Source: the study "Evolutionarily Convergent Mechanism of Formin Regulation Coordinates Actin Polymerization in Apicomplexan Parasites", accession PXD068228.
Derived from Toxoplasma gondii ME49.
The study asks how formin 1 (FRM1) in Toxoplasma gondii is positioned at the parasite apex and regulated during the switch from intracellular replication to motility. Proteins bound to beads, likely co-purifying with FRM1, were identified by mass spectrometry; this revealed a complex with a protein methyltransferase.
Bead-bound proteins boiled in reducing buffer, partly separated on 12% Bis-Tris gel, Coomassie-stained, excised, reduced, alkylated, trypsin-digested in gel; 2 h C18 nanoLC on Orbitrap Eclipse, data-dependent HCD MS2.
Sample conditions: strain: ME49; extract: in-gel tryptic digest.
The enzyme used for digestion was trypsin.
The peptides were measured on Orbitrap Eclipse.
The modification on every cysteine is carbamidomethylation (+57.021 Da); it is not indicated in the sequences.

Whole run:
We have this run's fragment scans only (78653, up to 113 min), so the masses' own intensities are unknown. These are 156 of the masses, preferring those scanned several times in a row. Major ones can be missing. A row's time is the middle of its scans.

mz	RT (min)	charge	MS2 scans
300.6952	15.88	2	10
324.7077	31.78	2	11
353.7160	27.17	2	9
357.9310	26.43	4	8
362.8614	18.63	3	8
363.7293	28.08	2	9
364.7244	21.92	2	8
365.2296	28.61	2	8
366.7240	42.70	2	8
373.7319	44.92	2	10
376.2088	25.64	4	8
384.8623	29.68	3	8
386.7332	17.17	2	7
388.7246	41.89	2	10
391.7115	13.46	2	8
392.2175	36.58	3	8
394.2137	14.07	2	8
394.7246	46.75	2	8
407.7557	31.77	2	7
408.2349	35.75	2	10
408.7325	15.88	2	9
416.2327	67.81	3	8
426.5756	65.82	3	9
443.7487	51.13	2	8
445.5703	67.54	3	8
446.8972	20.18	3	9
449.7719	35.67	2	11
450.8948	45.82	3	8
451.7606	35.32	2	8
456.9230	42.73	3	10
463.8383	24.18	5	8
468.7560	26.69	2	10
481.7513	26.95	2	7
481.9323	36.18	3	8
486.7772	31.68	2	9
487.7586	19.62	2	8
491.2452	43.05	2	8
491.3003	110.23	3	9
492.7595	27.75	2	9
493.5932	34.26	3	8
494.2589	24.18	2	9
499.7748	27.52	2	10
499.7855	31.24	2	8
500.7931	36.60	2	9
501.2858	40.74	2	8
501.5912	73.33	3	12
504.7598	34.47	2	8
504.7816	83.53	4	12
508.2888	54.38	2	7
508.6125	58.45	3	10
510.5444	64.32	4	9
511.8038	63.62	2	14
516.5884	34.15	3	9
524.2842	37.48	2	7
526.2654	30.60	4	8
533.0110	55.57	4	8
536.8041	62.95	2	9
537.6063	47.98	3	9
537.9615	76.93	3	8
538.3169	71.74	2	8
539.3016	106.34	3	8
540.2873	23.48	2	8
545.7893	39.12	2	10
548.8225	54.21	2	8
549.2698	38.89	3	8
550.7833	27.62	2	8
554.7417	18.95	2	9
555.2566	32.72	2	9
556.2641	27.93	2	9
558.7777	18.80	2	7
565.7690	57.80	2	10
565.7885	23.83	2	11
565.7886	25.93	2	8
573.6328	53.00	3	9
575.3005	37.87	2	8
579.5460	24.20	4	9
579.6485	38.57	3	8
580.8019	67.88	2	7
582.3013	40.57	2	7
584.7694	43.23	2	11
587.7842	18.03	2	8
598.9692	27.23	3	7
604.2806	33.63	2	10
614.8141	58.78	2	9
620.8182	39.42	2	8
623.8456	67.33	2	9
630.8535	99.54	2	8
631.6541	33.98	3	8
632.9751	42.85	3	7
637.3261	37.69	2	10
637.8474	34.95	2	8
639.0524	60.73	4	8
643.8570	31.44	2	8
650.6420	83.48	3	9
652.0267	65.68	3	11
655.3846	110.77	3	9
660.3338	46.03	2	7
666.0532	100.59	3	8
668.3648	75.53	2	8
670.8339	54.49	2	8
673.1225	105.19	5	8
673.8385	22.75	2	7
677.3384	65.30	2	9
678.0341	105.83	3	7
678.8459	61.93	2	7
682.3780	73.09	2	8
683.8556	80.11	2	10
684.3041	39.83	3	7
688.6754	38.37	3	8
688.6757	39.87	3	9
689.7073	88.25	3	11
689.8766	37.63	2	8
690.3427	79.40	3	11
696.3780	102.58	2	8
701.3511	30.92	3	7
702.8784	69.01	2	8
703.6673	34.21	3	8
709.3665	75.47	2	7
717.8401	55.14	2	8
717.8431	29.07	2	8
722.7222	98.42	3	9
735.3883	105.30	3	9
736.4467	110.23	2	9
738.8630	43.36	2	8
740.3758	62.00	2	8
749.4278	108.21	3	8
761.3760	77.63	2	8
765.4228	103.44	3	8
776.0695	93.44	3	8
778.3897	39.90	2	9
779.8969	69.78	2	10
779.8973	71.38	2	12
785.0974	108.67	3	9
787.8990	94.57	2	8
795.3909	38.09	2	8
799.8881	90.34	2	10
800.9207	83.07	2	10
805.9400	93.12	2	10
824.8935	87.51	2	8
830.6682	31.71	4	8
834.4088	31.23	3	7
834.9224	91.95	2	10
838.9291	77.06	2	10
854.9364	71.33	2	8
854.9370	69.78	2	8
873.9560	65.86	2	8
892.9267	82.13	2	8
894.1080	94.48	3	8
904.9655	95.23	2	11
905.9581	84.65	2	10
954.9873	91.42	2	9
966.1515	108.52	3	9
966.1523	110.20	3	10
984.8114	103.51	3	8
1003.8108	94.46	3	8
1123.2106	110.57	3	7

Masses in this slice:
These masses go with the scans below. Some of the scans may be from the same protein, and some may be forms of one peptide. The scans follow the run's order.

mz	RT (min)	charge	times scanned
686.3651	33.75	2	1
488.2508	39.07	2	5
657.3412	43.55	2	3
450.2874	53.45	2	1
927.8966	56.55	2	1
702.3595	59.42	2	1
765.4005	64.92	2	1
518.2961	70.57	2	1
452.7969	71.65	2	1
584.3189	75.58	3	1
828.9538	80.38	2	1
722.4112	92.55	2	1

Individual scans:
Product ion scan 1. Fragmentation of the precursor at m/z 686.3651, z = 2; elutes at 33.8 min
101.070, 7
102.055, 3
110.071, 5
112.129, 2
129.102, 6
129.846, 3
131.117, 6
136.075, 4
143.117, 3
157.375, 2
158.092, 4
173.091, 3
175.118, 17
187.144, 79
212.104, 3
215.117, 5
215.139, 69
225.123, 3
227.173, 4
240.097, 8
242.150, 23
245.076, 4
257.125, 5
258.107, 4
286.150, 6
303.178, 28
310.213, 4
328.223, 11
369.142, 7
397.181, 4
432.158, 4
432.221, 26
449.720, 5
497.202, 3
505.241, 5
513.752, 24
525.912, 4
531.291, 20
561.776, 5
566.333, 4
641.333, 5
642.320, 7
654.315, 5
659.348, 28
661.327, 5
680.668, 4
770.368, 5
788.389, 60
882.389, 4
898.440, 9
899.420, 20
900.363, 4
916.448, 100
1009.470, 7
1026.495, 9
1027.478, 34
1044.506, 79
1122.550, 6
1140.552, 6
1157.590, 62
Fragment ions: 175.118: y1 +R | 303.178: y2 +Q | 432.221: y3 +E | 531.291: y4 +V | 659.348: y5 +Q | 788.389: y6 +E | 916.448: y7 +Q | 1044.506: y8 +Q | 1157.590: y9 +L | 215.139: b2 +TL | 328.223: b3 +L | 158.092: y1-NH3 | 286.150: y2-NH3 | 641.333: y5-H2O | 642.320: y5-NH3 | 898.440: y7-H2O | 899.420: y7-NH3 | 449.720: y7-H2O²⁺ | 1026.495: y8-H2O | 1027.478: y8-NH3 | 513.752: y8-H2O²⁺ | 310.213: b3-H2O | 566.333: b5-H2O | 187.144: a2 | 227.173: LL internal | 240.097: QE-H2O internal | 242.150: LQ internal | 257.125: QQ internal | 258.107: QE internal | 101.070: Imm-Q | 102.055: Imm-E
Assignment: TLLQQEQVEQR (99%)
Protein: HEAT repeat-containing protein (TGME49_231600, A0A125YHR2)

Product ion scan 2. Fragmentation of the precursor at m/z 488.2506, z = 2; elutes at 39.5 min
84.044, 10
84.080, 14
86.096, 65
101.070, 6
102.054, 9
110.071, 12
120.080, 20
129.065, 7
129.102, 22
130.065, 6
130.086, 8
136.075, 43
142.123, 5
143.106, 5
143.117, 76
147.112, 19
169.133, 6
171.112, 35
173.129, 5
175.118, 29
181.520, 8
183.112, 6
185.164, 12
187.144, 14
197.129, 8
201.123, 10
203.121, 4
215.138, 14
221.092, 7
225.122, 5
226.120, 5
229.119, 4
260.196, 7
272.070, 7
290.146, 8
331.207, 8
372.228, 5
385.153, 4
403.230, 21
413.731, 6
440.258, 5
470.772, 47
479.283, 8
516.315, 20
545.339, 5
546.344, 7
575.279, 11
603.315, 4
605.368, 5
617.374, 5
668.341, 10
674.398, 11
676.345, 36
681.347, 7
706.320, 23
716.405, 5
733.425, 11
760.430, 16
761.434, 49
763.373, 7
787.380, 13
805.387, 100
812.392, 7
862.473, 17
Fragment ions: 175.118: y1 +R | 290.146: y2 +D | 403.230: y3 +L | 516.315: y4 +L | 676.345: y5 +C | 805.387: y6 +E | 171.112: b2 +AV | 787.380: y6-H2O | 668.341: b6-H2O | 143.117: a2 | 201.123: VE-CO internal | 229.119: VE internal | 84.044: Imm-E-H2O | 86.096: Imm-L/I | 102.054: Imm-E
Assignment: AVECLLDR (95%)
Protein: Rhoptry kinase family protein ROP20 (ROP20, A0A125YSX4)

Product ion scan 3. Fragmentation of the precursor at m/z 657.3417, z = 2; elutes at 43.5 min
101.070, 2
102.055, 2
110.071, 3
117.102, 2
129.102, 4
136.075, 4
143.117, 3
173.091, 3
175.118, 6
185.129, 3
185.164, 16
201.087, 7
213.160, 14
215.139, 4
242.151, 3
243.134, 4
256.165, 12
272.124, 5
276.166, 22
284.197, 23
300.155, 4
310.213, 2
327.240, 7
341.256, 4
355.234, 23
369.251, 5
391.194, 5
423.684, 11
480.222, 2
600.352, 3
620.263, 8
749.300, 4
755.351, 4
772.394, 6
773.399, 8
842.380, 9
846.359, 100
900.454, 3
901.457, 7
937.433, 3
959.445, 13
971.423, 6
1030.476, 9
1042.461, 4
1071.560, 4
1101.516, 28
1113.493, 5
Fragment ions: 175.118: y1 +R | 276.166: y2 +T | 391.194: y3 +D | 620.263: y6 +GGD | 749.300: y7 +E | 846.359: y8 +P | 423.684: y8²⁺ | 959.445: y9 +L | 480.222: y9²⁺ | 1030.476: y10 +A | 1101.516: y11 +A | 213.160: b2 +VI | 284.197: b3 +A | 355.234: b4 +A | 185.164: a2 | 327.240: a4 | 185.129: IA internal | 256.165: IAA internal | 369.251: IAAL internal | 102.055: Imm-E
Assignment: VIAALPEGGDDTR (99%)
Protein: Rhoptry kinase family protein ROP20 (ROP20, A0A125YSX4)

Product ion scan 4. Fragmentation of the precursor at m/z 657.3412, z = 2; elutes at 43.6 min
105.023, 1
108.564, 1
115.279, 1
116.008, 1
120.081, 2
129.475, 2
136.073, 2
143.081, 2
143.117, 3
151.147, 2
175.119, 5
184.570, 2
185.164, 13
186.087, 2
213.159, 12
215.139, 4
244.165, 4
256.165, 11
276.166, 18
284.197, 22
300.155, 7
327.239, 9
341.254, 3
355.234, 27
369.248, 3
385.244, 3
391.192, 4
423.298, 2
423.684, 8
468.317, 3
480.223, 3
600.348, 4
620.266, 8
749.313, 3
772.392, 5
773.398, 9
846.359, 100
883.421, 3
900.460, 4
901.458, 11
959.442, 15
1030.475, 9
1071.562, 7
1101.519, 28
Same precursor as scan 3 and at about the same time. Shared peaks include scan 3's y6, y7, y8, y8²⁺, y9, y9²⁺, y10 and y11.
Fragment ions: 175.119: y1 +R | 276.166: y2 +T | 391.192: y3 +D | 620.266: y6 +GGD | 749.313: y7 +E | 846.359: y8 +P | 423.684: y8²⁺ | 959.442: y9 +L | 480.223: y9²⁺ | 1030.475: y10 +A | 1101.519: y11 +A | 213.159: b2 +VI | 284.197: b3 +A | 355.234: b4 +A | 468.317: b5 +L | 185.164: a2 | 327.239: a4 | 143.081: AA internal | 256.165: IAA internal | 369.248: IAAL internal
Assignment: VIAALPEGGDDTR (99%)
Protein: Rhoptry kinase family protein ROP20 (ROP20, A0A125YSX4)

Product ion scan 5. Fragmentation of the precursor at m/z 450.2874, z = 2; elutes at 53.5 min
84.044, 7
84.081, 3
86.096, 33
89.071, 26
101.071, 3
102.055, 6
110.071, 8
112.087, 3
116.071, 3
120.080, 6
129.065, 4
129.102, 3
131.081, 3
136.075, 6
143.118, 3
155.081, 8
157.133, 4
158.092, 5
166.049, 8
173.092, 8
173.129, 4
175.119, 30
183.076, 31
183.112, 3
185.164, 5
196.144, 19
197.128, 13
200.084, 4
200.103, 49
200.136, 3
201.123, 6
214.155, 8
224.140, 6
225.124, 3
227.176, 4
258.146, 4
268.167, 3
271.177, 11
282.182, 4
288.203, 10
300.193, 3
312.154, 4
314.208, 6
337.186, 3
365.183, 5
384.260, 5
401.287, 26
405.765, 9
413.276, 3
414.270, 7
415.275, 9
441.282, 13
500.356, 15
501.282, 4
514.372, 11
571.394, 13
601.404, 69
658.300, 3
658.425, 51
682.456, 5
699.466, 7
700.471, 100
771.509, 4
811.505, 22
Fragment ions: 175.119: y1 +R | 288.203: y2 +L | 401.287: y3 +L | 500.356: y4 +V | 571.394: y5 +A | 658.425: y6 +S | 771.509: y7 +L | 158.092: y1-NH3 | 271.177: y2-NH3 | 384.260: y3-NH3 | 224.140: b2-H2O | 225.124: b2-NH3 | 312.154: b3-NH3 | 101.071: a1 | 214.155: a2 | 441.282: precursor-H2O²⁺ | 258.146: SAV internal | 84.044: Imm-Q-NH3 | 86.096: Imm-L/I | 112.087: Imm-R-NH3
Assignment: QLSAVLLR (99%)
Protein: HEAT repeat-containing protein (TGME49_231600, A0A125YHR2)

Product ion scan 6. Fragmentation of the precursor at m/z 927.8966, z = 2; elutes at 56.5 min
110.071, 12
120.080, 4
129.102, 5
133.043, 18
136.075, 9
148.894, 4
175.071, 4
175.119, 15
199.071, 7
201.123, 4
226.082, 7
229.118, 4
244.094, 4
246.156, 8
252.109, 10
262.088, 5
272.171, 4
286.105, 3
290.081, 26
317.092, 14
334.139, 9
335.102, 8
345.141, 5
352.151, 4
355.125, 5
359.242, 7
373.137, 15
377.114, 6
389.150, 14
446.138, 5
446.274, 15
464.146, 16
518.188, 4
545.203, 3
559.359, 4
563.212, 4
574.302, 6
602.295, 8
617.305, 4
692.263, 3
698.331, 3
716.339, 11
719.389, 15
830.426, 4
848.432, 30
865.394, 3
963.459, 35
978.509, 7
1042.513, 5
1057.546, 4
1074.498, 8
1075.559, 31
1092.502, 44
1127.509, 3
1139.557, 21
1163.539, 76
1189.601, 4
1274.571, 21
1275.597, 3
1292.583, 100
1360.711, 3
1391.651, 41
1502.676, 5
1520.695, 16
Fragment ions: 175.119: y1 +R | 246.156: y2 +A | 359.242: y3 +L | 446.274: y4 +S | 559.359: y5 +L | 719.389: y6 +C | 848.432: y7 +E | 963.459: y8 +D | 1092.502: y9 +E | 1163.539: y10 +A | 1292.583: y11 +E | 1391.651: y12 +V | 1520.695: y13 +E | 175.071: b2 +SS | 335.102: b3 +C | 464.146: b4 +E | 563.212: b5 +V | 692.263: b6 +E | 830.426: y7-H2O | 1074.498: y9-H2O | 1274.571: y11-H2O | 1502.676: y13-H2O | 317.092: b3-H2O | 446.138: b4-H2O | 545.203: b5-H2O | 201.123: LS internal | 229.118: EV internal | 262.088: CE-CO internal | 290.081: CE internal | 377.114: SCE internal | 389.150: CEV internal | 133.043: Imm-C(cam)
Assignment: SSCEVEAEDECLSLAR (99%)
Protein: Rhoptry kinase family protein ROP20 (ROP20, A0A125YSX4)

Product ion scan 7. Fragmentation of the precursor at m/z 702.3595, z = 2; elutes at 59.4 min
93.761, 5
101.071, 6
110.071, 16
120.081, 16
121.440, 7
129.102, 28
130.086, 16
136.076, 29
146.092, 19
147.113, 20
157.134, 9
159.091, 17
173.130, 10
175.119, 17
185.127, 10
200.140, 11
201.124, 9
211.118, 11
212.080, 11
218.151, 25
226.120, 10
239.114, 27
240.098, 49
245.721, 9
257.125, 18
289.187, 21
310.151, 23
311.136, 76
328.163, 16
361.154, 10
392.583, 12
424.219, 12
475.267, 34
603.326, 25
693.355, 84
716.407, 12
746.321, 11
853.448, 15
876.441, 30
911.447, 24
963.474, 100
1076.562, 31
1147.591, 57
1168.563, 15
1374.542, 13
Fragment ions: 147.113: y1 +K | 218.151: y2 +A | 289.187: y3 +A | 475.267: y4 +W | 603.326: y5 +Q | 716.407: y6 +I | 876.441: y7 +C | 963.474: y8 +S | 1076.562: y9 +L | 1147.591: y10 +A | 257.125: b2 +QQ | 328.163: b3 +A | 129.102: y1-H2O | 130.086: y1-NH3 | 200.140: y2-H2O | 201.124: y2-NH3 | 239.114: b2-H2O | 240.098: b2-NH3 | 310.151: b3-H2O | 311.136: b3-NH3 | 424.219: b4-NH3 | 911.447: b8-H2O | 1168.563: b10-H2O | 101.071: a1 | 693.355: precursor-H2O²⁺ | 157.134: AL-CO internal | 185.127: AL internal | 361.154: LSC internal | 159.091: Imm-W
Assignment: QQALSCIQWAAK (99%)
Protein: HEAT repeat-containing protein (TGME49_231600, A0A125YHR2)

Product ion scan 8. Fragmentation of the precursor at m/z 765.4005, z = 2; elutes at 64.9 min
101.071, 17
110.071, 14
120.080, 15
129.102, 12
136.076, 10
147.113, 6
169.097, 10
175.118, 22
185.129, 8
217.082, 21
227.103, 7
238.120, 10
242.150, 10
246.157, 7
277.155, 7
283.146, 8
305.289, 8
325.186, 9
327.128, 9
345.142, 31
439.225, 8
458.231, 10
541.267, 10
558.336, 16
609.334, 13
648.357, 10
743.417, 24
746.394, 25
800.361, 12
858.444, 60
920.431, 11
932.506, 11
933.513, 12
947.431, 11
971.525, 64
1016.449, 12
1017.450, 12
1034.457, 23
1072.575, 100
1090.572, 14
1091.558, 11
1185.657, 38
Fragment ions: 175.118: y1 +R | 246.157: y2 +A | 558.336: y6 | 743.417: y8 +NA | 858.444: y9 +D | 971.525: y10 +L | 1072.575: y11 +T | 1185.657: y12 +L | 217.082: b2 +SE | 345.142: b3 +Q | 458.231: b4 +L | 648.357: y13-H2O²⁺ | 327.128: b3-H2O | 541.267: b5-H2O | 101.071: Imm-Q
Assignment: SEQLTLDNAAAAVAR (99%)
Protein: HEAT repeat-containing protein (TGME49_231600, A0A125YHR2)
Probably mixed in: ALGDRDDGFSPASASVHTVFSR/3 at m/z 764.71, with 185.129: b2 | 242.150: b3 | 609.334: y5 | 746.394: y6 | 1034.457: b10 | 1090.572: y10

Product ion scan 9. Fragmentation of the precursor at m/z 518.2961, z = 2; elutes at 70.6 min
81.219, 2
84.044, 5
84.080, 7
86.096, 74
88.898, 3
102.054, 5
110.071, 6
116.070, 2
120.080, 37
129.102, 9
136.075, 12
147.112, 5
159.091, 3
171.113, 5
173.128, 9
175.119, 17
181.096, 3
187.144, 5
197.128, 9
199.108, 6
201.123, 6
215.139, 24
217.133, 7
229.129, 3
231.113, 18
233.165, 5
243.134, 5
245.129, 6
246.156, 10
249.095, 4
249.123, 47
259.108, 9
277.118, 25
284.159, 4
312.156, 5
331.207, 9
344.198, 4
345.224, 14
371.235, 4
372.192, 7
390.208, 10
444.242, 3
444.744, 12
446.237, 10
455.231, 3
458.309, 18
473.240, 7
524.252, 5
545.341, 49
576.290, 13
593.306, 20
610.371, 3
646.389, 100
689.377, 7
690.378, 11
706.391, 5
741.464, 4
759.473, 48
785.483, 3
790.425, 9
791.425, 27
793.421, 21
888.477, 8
Fragment ions: 175.119: y1 +R | 246.156: y2 +A | 345.224: y3 +V | 458.309: y4 +L | 545.341: y5 +S | 646.389: y6 +T | 759.473: y7 +I | 277.118: b2 +EF | 390.208: b3 +I | 229.129: y2-NH3 | 741.464: y7-H2O | 371.235: y7-H2O²⁺ | 259.108: b2-H2O | 372.192: b3-H2O | 473.240: b4-H2O | 102.054: a1 | 249.123: a2 | 171.113: VA internal | 173.128: SL-CO internal | 187.144: IT-CO internal | 197.128: IT-H2O internal | 201.123: SL internal | 215.139: IT internal | 84.044: Imm-E-H2O | 86.096: Imm-L/I | 120.080: Imm-F
Assignment: EFITSLVAR (99%)
Protein: HEAT repeat-containing protein (TGME49_231600, A0A125YHR2)

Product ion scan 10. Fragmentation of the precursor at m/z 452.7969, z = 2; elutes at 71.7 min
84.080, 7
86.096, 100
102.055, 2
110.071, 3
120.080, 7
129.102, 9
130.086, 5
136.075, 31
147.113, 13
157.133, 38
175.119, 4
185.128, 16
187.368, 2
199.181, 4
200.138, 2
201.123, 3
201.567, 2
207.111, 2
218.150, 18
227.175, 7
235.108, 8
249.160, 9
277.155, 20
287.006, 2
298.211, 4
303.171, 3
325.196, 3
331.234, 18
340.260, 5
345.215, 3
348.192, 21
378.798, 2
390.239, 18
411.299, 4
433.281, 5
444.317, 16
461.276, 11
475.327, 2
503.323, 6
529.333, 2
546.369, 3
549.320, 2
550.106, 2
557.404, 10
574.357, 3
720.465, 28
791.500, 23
Fragment ions: 147.113: y1 +K | 218.150: y2 +A | 331.234: y3 +L | 444.317: y4 +L | 557.404: y5 +L | 720.465: y6 +Y | 791.500: y7 +A | 185.128: b2 +LA | 348.192: b3 +Y | 461.276: b4 +L | 574.357: b5 +L | 129.102: y1-H2O | 130.086: y1-NH3 | 200.138: y2-H2O | 201.123: y2-NH3 | 157.133: a2 | 433.281: a4 | 546.369: a5 | 199.181: LL-CO internal | 207.111: AY-CO internal | 227.175: LL internal | 235.108: AY internal | 249.160: YL-CO internal | 277.155: YL internal | 298.211: LLA internal | 340.260: LLL internal | 390.239: YLL internal | 411.299: LLLA internal | 503.323: YLLL internal | 84.080: Imm-K-NH3 | 86.096: Imm-L/I | 136.075: Imm-Y
Assignment: LAYLLLAK (99%)
Protein: HEAT repeat-containing protein (TGME49_231600, A0A125YHR2)

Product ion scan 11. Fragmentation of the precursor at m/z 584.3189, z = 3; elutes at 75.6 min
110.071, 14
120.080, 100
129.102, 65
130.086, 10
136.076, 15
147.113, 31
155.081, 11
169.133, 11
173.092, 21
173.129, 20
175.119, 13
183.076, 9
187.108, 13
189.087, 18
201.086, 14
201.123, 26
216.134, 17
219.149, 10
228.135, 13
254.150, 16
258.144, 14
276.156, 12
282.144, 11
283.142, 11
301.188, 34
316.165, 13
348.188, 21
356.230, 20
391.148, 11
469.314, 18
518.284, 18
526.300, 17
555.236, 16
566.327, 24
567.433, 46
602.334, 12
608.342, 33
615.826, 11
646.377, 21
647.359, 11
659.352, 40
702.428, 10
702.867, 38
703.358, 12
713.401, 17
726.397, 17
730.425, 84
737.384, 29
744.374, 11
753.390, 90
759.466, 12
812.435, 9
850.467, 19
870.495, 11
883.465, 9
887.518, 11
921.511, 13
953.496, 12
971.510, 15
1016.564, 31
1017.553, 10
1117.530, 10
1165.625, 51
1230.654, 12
Fragment ions: 147.113: y1 +K | 348.188: y3 +NS | 608.342: y5 +FI | 737.384: y6 +E | 850.467: y7 +L | 921.511: y8 +A | 1165.625: y10 +PF | 647.359: y11²⁺ +K | 726.397: y13²⁺ +AS | 201.086: b2 +EA | 129.102: y1-H2O | 130.086: y1-NH3 | 216.134: y2-H2O | 183.076: b2-H2O | 282.144: b3-H2O | 812.435: b8-H2O | 883.465: b9-H2O | 173.092: a2 | 258.144: VAS internal | 316.165: PFA internal | 120.080: Imm-F
Assignment: EAVASKPFALEFINSK (99%)
Protein: HEAT repeat-containing protein (TGME49_231600, A0A125YHR2)
Probably mixed in: KGVAINFVTSSDVEQLKEIEK/4 at m/z 584.32, with 276.156: y2 | 356.230: b4 | 469.314: b5 | 518.284: y4 | 646.377: y5 | 730.425: b7 | 759.466: y6 | 887.518: y7 | 1016.564: y8 | 1230.654: y10

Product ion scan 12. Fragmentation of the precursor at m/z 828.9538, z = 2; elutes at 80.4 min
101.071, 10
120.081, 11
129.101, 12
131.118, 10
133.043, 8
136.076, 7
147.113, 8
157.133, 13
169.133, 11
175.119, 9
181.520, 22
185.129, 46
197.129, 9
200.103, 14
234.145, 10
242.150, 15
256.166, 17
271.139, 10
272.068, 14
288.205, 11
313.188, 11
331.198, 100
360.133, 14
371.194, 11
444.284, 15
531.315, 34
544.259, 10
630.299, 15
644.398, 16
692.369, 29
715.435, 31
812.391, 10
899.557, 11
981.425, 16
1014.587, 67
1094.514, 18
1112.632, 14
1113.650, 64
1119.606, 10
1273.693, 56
Fragment ions: 147.113: y1 +K | 234.145: y2 +S | 331.198: y3 +P | 444.284: y4 +L | 531.315: y5 +S | 644.398: y6 +I | 715.435: y7 +A | 899.557: y9 +AL | 1014.587: y10 +D | 1113.650: y11 +V | 1273.693: y12 +C | 185.129: b2 +IA | 256.166: b3 +A | 544.259: b5 +QC | 129.101: y1-H2O | 313.188: y3-H2O | 692.369: y13-H2O²⁺ | 157.133: a2 | 200.103: AQ internal | 271.139: AAQ internal | 360.133: AQC internal | 371.194: DALA internal | 101.071: Imm-Q | 133.043: Imm-C(cam)
Assignment: IAAQCVDALAISLPSK (99%)
Protein: HEAT repeat-containing protein (TGME49_231600, A0A125YHR2)

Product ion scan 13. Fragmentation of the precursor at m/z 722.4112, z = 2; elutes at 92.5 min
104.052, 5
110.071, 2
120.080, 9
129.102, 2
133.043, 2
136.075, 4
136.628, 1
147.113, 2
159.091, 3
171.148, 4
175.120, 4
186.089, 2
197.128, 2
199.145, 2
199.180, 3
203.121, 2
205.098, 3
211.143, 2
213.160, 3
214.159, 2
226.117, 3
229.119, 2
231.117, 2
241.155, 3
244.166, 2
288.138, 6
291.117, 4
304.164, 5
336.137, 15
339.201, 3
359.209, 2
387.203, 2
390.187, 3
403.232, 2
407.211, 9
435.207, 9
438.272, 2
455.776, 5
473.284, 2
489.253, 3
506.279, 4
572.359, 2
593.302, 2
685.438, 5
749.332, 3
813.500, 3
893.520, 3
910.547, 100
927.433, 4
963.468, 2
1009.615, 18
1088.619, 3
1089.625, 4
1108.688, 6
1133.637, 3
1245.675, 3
Fragment ions: 175.120: y1 +R | 473.284: y4 +GQL | 572.359: y5 +V | 685.438: y6 +L | 813.500: y7 +Q | 910.547: y8 +P | 455.776: y8²⁺ | 1009.615: y9 +V | 1108.688: y10 +V | 205.098: b2 +FG | 336.137: b3 +M | 435.207: b4 +V | 893.520: y8-NH3 | 407.211: a4 | 171.148: VV-CO internal | 186.089: GQ internal | 197.128: VP internal | 199.145: VV internal | 203.121: MV-CO internal | 213.160: LV internal | 226.117: PQ internal | 231.117: MV internal | 288.138: GMV internal | 339.201: PQL internal | 438.272: VPQL internal | 104.052: Imm-M | 120.080: Imm-F
Assignment: FGMVVPQLVGQLR (99%)
Protein: Rhoptry kinase family protein ROP20 (ROP20, A0A125YSX4)

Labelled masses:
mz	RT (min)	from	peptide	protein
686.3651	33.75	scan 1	TLLQQEQVEQR	HEAT repeat-containing protein (A0A125YHR2)
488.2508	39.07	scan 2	AVECLLDR	ROP20
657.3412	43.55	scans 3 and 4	VIAALPEGGDDTR	ROP20
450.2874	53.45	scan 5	QLSAVLLR	HEAT repeat-containing protein (A0A125YHR2)
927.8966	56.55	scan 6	SSCEVEAEDECLSLAR	ROP20
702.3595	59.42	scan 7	QQALSCIQWAAK	HEAT repeat-containing protein (A0A125YHR2)
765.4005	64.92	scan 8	SEQLTLDNAAAAVAR	HEAT repeat-containing protein (A0A125YHR2)
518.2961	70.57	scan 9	EFITSLVAR	HEAT repeat-containing protein (A0A125YHR2)
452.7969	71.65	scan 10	LAYLLLAK	HEAT repeat-containing protein (A0A125YHR2)
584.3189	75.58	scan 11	EAVASKPFALEFINSK	HEAT repeat-containing protein (A0A125YHR2)
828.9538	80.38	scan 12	IAAQCVDALAISLPSK	HEAT repeat-containing protein (A0A125YHR2)
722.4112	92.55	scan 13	FGMVVPQLVGQLR	ROP20

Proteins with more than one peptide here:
- Scans 1, 5, 7, 8, 9, 10, 11 and 12: 8 peptides of HEAT repeat-containing protein (TGME49_231600, A0A125YHR2). These scans cover residues 40-50, 52-59, 71-78, 95-103, 296-307, 354-369, 1032-1046 and 1153-1168 of its 1169 residues.
- Scans 2, 3, 4, 6 and 13: 4 peptides of Rhoptry kinase family protein ROP20 (ROP20, A0A125YSX4). These scans cover residues 277-292, 313-325, 483-495 and 513-520 of its 552 residues.